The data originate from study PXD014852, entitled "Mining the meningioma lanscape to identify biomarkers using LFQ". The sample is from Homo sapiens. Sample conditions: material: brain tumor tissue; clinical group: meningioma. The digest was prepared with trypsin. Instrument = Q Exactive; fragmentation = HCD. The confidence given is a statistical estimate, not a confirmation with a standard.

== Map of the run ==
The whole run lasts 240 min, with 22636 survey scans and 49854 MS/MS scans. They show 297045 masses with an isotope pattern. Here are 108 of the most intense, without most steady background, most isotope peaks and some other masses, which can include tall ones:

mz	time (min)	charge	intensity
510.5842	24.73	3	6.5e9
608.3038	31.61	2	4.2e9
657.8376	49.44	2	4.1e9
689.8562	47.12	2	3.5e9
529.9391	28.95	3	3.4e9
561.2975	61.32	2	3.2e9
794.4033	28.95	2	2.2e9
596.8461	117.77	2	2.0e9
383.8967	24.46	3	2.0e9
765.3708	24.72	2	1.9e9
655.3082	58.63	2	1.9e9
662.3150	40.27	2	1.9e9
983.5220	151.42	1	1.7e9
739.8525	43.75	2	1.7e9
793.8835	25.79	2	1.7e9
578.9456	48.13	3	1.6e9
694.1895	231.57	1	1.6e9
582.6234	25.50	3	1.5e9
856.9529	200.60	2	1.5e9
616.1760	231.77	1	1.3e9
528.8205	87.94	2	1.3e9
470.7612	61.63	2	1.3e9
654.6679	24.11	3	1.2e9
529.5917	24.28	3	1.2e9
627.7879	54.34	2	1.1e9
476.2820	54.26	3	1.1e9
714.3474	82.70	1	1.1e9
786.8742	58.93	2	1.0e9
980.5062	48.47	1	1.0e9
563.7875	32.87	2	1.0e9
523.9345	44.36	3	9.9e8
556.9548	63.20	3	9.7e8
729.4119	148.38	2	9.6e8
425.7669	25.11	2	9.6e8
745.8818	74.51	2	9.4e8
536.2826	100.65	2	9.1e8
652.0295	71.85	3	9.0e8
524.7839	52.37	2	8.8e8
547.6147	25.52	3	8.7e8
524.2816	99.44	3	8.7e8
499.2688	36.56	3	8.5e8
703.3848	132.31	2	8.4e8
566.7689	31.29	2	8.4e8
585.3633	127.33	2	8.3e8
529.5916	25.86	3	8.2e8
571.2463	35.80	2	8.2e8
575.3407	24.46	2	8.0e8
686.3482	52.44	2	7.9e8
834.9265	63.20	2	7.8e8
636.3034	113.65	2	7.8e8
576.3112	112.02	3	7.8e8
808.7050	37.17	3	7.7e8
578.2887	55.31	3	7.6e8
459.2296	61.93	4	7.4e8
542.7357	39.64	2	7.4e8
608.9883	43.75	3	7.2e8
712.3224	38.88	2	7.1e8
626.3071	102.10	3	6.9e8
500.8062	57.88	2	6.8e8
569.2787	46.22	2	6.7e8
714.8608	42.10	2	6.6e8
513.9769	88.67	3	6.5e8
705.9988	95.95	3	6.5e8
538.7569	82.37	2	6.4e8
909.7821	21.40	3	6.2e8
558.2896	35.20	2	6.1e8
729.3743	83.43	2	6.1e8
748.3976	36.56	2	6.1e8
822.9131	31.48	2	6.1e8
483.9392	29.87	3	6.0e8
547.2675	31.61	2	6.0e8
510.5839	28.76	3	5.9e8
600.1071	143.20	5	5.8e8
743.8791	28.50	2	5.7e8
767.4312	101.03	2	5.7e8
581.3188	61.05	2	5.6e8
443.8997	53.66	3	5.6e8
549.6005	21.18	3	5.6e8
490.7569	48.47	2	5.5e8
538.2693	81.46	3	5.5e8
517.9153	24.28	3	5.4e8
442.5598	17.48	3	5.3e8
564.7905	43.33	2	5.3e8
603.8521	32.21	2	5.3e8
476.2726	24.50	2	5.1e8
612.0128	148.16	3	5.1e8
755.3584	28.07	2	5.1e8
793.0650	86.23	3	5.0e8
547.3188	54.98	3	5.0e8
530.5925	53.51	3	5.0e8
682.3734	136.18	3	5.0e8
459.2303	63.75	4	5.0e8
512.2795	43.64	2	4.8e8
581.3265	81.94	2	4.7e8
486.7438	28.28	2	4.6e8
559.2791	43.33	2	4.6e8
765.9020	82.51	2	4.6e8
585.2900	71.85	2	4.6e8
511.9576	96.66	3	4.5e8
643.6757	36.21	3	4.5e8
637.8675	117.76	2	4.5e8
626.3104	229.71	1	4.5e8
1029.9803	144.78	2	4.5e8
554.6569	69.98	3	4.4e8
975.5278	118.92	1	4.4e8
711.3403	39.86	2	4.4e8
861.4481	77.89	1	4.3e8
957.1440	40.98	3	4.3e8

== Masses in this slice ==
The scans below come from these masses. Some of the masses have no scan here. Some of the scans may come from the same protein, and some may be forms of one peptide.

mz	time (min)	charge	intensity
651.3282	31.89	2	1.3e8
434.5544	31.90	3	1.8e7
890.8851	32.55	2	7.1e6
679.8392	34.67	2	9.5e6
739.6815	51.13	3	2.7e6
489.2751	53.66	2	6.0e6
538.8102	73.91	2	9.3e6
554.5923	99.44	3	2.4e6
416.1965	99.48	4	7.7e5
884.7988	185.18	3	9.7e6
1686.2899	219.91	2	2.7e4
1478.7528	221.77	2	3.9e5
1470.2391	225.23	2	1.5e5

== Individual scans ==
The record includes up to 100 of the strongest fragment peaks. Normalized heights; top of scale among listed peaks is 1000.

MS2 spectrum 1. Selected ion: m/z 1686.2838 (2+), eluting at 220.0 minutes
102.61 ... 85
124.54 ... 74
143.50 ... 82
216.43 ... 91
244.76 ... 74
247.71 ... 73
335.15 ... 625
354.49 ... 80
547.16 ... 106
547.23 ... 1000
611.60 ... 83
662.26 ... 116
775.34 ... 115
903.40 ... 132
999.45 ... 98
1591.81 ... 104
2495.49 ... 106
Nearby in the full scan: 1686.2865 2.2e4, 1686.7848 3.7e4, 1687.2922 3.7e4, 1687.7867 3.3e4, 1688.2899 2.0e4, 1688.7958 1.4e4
Candidates, best first: {"ELGFSSNLLC(cam)SSC(cam)DLLGQFNLLQLDPDC(cam)R": "low"}
Protein: Selenoprotein F (SELENOF, O60613), if the peptide is right
Interpreted peaks: 335.15 y2, 547.23 y4, 662.26 y5, 775.34 y6, 903.40 y7, 999.45 y8-NH3

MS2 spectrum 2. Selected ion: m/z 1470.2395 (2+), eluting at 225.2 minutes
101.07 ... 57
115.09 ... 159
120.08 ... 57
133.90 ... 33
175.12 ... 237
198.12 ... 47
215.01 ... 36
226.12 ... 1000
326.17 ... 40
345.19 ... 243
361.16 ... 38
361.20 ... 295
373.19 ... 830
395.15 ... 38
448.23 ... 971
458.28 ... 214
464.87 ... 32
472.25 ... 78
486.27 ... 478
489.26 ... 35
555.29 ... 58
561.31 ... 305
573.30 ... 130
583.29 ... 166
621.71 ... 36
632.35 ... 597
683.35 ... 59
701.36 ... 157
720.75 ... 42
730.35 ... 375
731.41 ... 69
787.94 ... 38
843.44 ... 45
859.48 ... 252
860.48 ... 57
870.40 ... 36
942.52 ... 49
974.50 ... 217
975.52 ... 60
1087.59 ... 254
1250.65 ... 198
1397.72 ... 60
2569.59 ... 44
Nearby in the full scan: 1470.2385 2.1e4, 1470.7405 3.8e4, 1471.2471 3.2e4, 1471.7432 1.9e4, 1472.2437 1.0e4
Candidates, best first: {"(pyro)-QFVPQFISQLQNEFYLDQVALSWR": "very high"}
Protein: Collagen alpha-2(VI) chain (COL6A2, P12110)
Interpreted peaks: 101.07 immonium Q, 120.08 immonium F, 175.12 y1, 198.12 internal-PQ-CO, 226.12 internal-PQ, 361.20 y2, 373.19 internal-PQF, 448.23 y3, 472.25 internal-FVPQ, 486.27 internal-PQFI, 555.29 a5, 561.31 y4, 573.30 internal-PQFIS, 583.29 b5, 632.35 y5, 701.36 internal-PQFISQ, 730.35 b6, 731.41 y6, 843.44 b7, 859.48 y7, 974.50 y8, 1087.59 y9, 1250.65 y10, 1397.72 y11

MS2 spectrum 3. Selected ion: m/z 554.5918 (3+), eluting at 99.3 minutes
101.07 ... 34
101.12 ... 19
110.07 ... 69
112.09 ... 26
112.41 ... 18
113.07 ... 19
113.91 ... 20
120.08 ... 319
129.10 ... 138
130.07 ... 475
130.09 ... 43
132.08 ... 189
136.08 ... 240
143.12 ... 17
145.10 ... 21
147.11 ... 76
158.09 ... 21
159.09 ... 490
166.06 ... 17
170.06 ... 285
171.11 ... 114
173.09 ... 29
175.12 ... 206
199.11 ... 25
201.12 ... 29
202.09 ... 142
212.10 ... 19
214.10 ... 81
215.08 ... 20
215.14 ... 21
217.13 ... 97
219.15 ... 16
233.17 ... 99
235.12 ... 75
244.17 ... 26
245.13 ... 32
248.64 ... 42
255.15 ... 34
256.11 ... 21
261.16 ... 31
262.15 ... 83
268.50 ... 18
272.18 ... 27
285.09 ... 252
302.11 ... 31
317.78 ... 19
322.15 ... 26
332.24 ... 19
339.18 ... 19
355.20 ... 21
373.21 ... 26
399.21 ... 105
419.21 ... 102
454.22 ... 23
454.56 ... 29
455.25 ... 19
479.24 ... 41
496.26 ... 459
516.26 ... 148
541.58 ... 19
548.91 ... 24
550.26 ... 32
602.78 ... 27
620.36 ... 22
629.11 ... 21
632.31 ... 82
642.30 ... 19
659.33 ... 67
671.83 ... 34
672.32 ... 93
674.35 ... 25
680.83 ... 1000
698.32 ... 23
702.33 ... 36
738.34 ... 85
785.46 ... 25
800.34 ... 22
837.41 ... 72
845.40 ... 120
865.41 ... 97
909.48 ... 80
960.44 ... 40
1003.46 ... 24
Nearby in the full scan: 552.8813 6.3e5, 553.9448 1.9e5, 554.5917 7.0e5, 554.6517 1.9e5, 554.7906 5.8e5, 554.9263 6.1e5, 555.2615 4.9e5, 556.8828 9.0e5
Candidates, best first: {"WDPFRDWYPHSR": "very high"}
Protein: Heat shock protein beta-1 (HSPB1, P04792)
Interpreted peaks: 110.07 immonium H, 112.09 immonium R-NH3, 120.08 immonium F, 136.08 immonium Y, 158.09 y1-NH3, 159.09 immonium W, 175.12 y1, 235.12 internal-PH, 245.13 y2-NH3, 248.64 y4 2+, 262.15 y2, 302.11 b2, 322.15 internal-PHS, 399.21 y3, 419.21 internal-FRD, 454.22 y10 3+, 454.56 y10 3+ M+1, 479.24 y4-NH3, 496.26 y4, 516.26 internal-DPFR, 548.91 precursor-NH3 3+, 550.26 y8-NH3 2+, 632.31 y9 2+, 642.30 y5-NH3, 659.33 y5, 671.83 y10-H2O 2+, 672.32 y10-NH3 2+, 680.83 y10 2+, 702.33 b5, 738.34 y11 2+, 800.34 b6-NH3, 845.40 y6, 960.44 y7, 1003.46 b7

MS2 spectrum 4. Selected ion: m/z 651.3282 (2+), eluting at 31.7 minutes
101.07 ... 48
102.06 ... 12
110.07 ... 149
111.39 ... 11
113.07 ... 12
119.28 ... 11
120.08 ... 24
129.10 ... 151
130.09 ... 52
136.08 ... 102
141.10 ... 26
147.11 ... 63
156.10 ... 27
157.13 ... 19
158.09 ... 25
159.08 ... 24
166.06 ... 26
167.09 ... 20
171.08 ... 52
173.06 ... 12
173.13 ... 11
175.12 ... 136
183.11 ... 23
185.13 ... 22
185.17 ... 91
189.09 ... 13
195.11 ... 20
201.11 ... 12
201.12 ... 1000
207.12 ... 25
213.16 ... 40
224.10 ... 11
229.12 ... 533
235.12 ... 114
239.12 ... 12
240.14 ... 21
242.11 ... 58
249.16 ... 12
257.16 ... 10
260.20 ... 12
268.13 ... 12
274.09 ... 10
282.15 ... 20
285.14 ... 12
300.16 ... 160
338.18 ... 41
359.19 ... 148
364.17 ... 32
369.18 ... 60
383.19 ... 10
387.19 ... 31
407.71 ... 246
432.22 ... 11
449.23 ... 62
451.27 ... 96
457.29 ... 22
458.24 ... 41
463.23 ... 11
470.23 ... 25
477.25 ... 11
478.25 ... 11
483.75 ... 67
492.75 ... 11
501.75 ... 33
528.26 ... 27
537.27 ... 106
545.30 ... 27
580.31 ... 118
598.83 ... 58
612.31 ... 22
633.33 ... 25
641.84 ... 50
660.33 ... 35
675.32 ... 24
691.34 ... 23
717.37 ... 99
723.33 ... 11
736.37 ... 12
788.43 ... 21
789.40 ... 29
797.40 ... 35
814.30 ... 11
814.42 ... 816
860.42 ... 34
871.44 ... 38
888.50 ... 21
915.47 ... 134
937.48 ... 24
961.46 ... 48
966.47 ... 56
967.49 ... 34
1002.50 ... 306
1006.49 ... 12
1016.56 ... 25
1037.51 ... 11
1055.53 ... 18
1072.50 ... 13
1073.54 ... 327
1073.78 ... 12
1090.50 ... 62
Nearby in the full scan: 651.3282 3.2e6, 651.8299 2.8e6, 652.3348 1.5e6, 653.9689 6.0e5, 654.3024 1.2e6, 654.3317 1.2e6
Candidates, best first: {"DIASTPHELYR": "very high"}
Protein: Collagen alpha-2(VI) chain (COL6A2, P12110)
Interpreted peaks: 102.06 immonium E, 110.07 immonium H, 136.08 immonium Y, 157.13 internal-IA-CO, 158.09 y1-NH3, 159.08 internal-AS, 171.08 internal-ST-H2O, 175.12 y1, 185.13 internal-IA, 189.09 internal-ST, 201.12 a2, 207.12 internal-PH-CO, 229.12 b2, 235.12 internal-PH, 282.15 b3-H2O, 300.16 b3, 338.18 y2, 359.19 y5 2+, 369.18 b4-H2O, 387.19 b4, 407.71 y6 2+, 449.23 y7-H2O 2+, 451.27 y3, 458.24 y7 2+, 470.23 b5-H2O, 477.25 internal-PHEL, 492.75 y8-H2O 2+, 501.75 y8 2+, 528.26 y9-H2O 2+, 537.27 y9 2+, 580.31 y4, 717.37 y5, 797.40 y6-NH3, 814.42 y6, 915.47 y7, 1002.50 y8, 1055.53 y9-H2O, 1073.54 y9

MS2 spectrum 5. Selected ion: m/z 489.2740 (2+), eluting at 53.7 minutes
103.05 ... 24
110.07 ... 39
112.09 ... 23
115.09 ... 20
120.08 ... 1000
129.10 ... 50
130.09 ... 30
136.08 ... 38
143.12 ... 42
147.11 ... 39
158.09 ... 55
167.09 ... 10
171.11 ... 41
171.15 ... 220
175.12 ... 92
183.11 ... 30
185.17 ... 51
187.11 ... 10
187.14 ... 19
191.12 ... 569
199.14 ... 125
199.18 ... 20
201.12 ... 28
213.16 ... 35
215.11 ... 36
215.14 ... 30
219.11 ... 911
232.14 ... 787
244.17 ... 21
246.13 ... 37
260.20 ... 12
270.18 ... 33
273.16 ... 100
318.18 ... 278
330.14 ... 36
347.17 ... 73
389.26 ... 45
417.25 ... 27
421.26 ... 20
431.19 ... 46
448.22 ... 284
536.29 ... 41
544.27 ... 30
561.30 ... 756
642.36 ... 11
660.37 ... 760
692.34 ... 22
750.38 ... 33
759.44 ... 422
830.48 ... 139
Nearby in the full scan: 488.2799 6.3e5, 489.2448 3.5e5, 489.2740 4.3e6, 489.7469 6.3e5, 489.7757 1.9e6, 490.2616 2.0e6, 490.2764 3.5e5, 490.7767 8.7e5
Candidates, best first: {"FAVVITDGR": "very high"}
Protein: Collagen alpha-2(VI) chain (COL6A2, P12110)
Interpreted peaks: 112.09 immonium R-NH3, 120.08 immonium F, 143.12 internal-AV-CO, 158.09 y1-NH3, 171.11 internal-AV, 171.15 internal-VV-CO, 175.12 y1, 185.17 internal-VI-CO, 187.14 internal-IT-CO, 191.12 a2, 199.14 internal-VV, 213.16 internal-VI, 215.11 y2-NH3, 215.14 internal-IT, 219.11 b2, 232.14 y2, 270.18 internal-AVV, 318.18 b3, 330.14 y3-NH3, 347.17 y3, 389.26 a4, 417.25 b4, 431.19 y4-NH3, 448.22 y4, 544.27 y5-NH3, 561.30 y5, 642.36 y6-H2O, 660.37 y6, 759.44 y7, 830.48 y8

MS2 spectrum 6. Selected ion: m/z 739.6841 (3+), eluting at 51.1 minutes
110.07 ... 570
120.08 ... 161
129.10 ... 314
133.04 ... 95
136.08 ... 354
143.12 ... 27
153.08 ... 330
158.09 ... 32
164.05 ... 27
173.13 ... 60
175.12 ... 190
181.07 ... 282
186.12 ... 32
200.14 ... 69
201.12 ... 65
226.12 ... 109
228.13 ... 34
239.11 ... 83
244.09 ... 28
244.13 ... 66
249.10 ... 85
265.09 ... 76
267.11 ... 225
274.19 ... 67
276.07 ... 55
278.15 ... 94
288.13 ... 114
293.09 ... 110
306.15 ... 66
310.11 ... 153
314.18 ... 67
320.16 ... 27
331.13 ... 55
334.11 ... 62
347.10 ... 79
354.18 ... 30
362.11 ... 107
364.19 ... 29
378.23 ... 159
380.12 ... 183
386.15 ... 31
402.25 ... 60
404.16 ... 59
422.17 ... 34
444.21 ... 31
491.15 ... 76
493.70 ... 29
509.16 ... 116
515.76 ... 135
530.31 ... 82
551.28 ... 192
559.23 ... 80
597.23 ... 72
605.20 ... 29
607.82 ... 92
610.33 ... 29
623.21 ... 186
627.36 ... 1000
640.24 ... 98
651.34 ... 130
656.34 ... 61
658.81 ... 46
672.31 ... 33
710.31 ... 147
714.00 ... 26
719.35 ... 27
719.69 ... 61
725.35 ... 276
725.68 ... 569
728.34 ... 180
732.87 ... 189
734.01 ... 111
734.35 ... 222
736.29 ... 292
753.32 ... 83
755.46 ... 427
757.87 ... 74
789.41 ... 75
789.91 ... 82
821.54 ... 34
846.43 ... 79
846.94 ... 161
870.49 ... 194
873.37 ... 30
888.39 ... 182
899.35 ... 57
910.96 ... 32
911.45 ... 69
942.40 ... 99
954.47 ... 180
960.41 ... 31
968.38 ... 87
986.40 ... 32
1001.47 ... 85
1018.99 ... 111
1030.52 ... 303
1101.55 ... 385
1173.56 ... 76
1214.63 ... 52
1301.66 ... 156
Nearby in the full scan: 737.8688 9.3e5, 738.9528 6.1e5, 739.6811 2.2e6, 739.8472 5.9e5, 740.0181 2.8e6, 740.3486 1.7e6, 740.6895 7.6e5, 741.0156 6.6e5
Candidates, best first: {"(carb)-HESENLYSIAC(cam)DKPQQVR": "high"}
Protein: Collagen alpha-2(VI) chain (COL6A2, P12110)
Interpreted peaks: 110.07 immonium H, 133.04 immonium C(cam), 136.08 immonium Y, 153.08 a1, 158.09 y1-NH3, 173.13 internal-SI-CO, 175.12 y1, 181.07 b1, 200.14 internal-NL-CO, 201.12 internal-SI, 226.12 internal-PQ, 228.13 internal-NL, 244.09 internal-EN, 244.13 internal-DK, 274.19 y2, 276.07 internal-C(cam)D, 310.11 b2, 314.18 y5 2+, 331.13 internal-SEN, 347.10 internal-AC(cam)D, 354.18 internal-PQQ, 364.19 internal-LYS, 378.23 y6 2+, 402.25 y3, 404.16 internal-C(cam)DK, 444.21 internal-SENL, 493.70 b8-NH3 2+, 515.76 y8 2+, 530.31 y4, 551.28 y9 2+, 607.82 y10 2+, 610.33 y5-NH3, 623.21 b5-NH3, 627.36 y5, 640.24 b5, 651.34 y11 2+, 732.87 y12 2+, 734.01 precursor-NH3 3+, 734.35 precursor-NH3 3+ M+1, 736.29 b6-NH3, 753.32 b6, 755.46 y6, 789.41 y13 2+, 789.91 y13 2+ M+1, 846.43 y14 2+, 870.49 y7, 899.35 b7-NH3, 910.96 y15 2+, 954.47 y16 2+, 986.40 b8-NH3, 1018.99 y17 2+, 1030.52 y8, 1101.55 y9, 1214.63 y10, 1301.66 y11

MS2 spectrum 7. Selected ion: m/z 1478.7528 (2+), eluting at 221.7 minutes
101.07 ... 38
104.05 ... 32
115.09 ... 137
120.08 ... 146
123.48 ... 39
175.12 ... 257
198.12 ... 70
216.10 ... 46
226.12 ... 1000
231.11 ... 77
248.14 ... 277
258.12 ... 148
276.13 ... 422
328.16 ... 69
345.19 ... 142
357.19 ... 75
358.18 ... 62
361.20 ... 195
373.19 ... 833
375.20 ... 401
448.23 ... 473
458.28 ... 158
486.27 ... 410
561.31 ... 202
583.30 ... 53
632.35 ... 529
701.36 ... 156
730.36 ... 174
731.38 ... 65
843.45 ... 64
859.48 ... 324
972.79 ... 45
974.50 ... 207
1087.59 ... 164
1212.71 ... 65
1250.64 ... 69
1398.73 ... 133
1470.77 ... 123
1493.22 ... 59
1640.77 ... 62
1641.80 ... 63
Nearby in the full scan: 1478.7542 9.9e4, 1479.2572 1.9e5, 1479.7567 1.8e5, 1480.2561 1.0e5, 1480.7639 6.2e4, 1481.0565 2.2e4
Against scan 2, the neutral mass is about 17.03 Da heavier. The peaks in common include scan 2's y2, y3, y4, y5, y7, y8, y9 and y10.
Candidates, best first: {"QFVPQFISQLQNEFYLDQVALSWR": "high"}
Protein: Collagen alpha-2(VI) chain (COL6A2, P12110)
Interpreted peaks: 101.07 a1, 120.08 immonium F, 175.12 y1, 198.12 internal-PQ-CO, 216.10 internal-SQ, 226.12 internal-PQ, 248.14 a2, 258.12 b2-H2O, 276.13 b2, 357.19 b3-H2O, 358.18 b3-NH3, 361.20 y2, 373.19 internal-PQF, 375.20 b3, 448.23 y3, 486.27 internal-PQFI, 561.31 y4, 632.35 y5, 701.36 internal-PQFISQ, 730.36 b6-NH3, 859.48 y7, 974.50 y8, 1087.59 y9, 1250.64 y10

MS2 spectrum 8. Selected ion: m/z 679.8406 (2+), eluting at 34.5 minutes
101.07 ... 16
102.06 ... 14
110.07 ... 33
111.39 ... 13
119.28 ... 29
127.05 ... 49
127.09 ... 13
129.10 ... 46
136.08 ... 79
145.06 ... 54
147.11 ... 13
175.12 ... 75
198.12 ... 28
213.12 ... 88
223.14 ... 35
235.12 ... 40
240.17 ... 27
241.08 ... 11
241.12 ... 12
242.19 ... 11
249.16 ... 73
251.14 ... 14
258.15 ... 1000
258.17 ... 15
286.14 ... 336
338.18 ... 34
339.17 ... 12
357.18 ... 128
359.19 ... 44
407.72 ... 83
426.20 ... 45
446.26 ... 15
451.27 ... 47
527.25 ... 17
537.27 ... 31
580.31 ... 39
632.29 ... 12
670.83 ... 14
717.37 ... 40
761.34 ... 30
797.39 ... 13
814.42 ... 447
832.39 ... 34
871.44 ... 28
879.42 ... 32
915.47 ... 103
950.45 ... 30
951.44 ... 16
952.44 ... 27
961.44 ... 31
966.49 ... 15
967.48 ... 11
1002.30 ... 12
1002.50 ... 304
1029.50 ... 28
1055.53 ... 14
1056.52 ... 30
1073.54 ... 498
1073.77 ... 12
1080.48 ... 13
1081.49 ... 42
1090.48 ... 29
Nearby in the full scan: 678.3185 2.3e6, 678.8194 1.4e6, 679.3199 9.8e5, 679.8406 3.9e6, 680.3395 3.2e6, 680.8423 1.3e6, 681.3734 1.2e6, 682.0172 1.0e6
Relative to scan 4, this peptide measures about 57.02 Da heavier. Recurring here: scan 4's y5, y5 2+, y6, y6 2+, y7, y8, y9 and y9 2+. Shifted by that mass: that scan's b2 to 286.14, b3 to 357.18.
Candidates, best first: {"(cam)-DIASTPHELYR": "low", "D(cam)IASTPHELYR": "very low"}
Protein: Collagen alpha-2(VI) chain (COL6A2, P12110), if the peptide is right
Interpreted peaks (best match): 102.06 immonium E, 110.07 immonium H, 136.08 immonium Y, 145.06 a1, 175.12 y1, 235.12 internal-PH, 258.15 a2, 286.14 b2, 338.18 y2, 339.17 b3-H2O, 357.18 b3, 359.19 y5 2+, 407.72 y6 2+, 426.20 b4-H2O, 451.27 y3, 527.25 b5-H2O, 537.27 y9 2+, 580.31 y4, 670.83 precursor-H2O 2+, 717.37 y5, 797.39 y6-NH3, 814.42 y6, 915.47 y7, 1002.50 y8, 1055.53 y9-H2O, 1056.52 y9-NH3, 1073.54 y9

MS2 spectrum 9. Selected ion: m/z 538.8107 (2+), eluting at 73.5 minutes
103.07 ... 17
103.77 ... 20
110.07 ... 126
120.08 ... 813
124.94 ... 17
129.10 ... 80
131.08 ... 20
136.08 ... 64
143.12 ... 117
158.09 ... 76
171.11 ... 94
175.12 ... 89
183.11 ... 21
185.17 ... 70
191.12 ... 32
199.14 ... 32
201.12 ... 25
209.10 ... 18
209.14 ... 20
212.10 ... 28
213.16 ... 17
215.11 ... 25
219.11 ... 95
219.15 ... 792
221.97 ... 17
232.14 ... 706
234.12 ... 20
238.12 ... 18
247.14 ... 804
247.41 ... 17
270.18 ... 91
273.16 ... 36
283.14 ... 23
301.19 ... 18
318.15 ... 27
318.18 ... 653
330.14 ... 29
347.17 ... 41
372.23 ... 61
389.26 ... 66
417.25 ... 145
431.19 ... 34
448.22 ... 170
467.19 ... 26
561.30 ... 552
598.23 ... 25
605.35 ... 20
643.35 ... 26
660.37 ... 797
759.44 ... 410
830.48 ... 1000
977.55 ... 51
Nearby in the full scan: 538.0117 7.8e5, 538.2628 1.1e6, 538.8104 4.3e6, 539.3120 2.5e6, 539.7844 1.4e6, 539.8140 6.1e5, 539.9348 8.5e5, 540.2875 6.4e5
Relative to scan 5, this peptide measures about 99.07 Da heavier. The peaks in common include that scan's y1, y2, y3, y4, y5, y6, y7 and y8. Shifted by that mass: that scan's b2 to 318.18 (b3 here), b3 to 417.25 (b4 here).
Candidates, best first: {"VFAVVITDGR": "very high"}
Protein: Collagen alpha-2(VI) chain (COL6A2, P12110)
Interpreted peaks: 120.08 immonium F, 143.12 internal-AV-CO, 158.09 y1-NH3, 171.11 internal-AV, 175.12 y1, 185.17 internal-VI-CO, 191.12 internal-FA-CO, 199.14 internal-VV, 213.16 internal-VI, 215.11 y2-NH3, 219.11 internal-FA, 219.15 a2, 232.14 y2, 247.14 b2, 270.18 internal-AVV, 318.18 b3, 330.14 y3-NH3, 347.17 y3, 389.26 a4, 417.25 b4, 431.19 y4-NH3, 448.22 y4, 561.30 y5, 643.35 y6-NH3, 660.37 y6, 759.44 y7, 830.48 y8, 977.55 y9

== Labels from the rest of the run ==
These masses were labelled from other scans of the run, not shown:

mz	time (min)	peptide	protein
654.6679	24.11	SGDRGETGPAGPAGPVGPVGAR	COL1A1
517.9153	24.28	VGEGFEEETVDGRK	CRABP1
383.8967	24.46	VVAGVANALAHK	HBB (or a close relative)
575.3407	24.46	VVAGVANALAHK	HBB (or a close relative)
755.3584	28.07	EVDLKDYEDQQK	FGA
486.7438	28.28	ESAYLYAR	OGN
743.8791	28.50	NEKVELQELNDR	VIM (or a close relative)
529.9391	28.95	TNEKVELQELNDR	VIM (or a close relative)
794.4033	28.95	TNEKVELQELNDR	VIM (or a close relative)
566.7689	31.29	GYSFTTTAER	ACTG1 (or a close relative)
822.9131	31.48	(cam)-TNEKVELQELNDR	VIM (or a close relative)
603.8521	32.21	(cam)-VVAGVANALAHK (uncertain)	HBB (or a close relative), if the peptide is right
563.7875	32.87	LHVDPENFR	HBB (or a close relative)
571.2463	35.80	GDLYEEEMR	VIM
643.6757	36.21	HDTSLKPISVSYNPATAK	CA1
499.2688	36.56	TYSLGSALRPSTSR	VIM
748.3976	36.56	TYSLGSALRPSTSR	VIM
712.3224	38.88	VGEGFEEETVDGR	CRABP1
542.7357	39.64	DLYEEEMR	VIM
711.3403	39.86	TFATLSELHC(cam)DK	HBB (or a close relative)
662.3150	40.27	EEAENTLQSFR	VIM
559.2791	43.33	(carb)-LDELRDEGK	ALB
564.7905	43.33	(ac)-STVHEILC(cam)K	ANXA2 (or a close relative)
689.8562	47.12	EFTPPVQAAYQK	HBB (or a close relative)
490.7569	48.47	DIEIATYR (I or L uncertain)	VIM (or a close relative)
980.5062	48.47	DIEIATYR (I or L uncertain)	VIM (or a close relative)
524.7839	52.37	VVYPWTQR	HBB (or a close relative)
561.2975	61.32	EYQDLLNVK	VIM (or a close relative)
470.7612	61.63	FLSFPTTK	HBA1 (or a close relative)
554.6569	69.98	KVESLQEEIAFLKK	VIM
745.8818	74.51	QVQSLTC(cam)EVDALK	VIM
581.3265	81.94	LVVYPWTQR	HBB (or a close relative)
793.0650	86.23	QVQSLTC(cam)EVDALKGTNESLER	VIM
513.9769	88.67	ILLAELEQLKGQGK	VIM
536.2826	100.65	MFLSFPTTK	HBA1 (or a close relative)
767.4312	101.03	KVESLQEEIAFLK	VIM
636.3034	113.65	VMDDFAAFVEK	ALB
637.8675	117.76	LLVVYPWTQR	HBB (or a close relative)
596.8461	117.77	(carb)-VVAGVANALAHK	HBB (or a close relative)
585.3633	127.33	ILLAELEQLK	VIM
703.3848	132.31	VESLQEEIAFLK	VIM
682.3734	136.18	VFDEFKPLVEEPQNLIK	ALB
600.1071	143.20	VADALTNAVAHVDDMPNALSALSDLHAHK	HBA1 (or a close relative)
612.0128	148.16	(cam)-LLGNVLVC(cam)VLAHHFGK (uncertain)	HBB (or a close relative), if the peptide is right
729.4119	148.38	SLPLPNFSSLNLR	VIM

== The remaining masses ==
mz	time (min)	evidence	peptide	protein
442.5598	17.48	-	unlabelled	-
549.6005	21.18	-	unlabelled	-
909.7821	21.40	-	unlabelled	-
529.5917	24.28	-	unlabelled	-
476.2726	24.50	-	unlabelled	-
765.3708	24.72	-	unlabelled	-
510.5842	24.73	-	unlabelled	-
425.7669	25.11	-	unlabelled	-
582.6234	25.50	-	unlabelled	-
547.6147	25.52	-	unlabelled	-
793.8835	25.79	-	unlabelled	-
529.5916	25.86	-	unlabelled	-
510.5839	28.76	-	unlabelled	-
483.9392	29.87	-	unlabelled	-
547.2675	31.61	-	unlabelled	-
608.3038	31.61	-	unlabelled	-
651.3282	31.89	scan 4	DIASTPHELYR	COL6A2
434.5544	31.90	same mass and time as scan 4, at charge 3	DIASTPHELYR	COL6A2
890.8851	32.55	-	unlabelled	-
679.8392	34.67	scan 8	(cam)-DIASTPHELYR (uncertain)	COL6A2, if the peptide is right
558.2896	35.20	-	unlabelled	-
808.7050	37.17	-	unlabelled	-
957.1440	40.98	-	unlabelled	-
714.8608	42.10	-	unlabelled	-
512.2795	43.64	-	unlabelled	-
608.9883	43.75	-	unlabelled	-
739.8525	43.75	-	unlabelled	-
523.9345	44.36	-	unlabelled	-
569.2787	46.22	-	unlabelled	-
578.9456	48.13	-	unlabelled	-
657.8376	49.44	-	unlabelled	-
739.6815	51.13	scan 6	(carb)-HESENLYSIAC(cam)DKPQQVR	COL6A2
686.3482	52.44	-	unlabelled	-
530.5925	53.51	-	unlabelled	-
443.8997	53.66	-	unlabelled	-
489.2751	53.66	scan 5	FAVVITDGR	COL6A2
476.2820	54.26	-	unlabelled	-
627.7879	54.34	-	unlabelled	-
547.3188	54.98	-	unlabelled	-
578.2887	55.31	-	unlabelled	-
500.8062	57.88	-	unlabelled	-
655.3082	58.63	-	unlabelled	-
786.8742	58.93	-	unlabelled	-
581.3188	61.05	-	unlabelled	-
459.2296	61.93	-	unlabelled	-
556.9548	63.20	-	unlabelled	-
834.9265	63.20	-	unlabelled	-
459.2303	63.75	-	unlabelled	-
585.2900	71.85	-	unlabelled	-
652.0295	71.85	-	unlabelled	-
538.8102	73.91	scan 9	VFAVVITDGR	COL6A2
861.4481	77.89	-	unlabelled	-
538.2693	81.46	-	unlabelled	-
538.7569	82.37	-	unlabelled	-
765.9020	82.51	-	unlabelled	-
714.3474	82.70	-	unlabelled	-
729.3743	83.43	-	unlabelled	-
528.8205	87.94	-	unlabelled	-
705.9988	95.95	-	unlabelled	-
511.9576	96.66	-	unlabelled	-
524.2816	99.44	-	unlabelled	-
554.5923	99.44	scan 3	WDPFRDWYPHSR	HSPB1
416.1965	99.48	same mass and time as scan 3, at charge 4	WDPFRDWYPHSR	HSPB1
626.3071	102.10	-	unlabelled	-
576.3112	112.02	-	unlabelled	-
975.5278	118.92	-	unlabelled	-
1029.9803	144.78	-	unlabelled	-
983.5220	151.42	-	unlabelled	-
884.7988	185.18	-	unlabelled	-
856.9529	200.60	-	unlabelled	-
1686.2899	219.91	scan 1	ELGFSSNLLC(cam)SSC(cam)DLLGQFNLLQLDPDC(cam)R (uncertain)	SELENOF, if the peptide is right
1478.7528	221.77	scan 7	QFVPQFISQLQNEFYLDQVALSWR	COL6A2
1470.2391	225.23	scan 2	(pyro)-QFVPQFISQLQNEFYLDQVALSWR	COL6A2
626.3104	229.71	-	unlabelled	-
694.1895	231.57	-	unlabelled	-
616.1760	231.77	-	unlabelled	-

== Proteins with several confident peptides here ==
- Scans 2, 4, 5, 6, 7 and 9: 5 peptides of Collagen alpha-2(VI) chain (COL6A2, P12110). These scans cover residues 72-95, 203-213, 725-734 and 767-784 of its 1019 residues. Scan 8 may belong here too.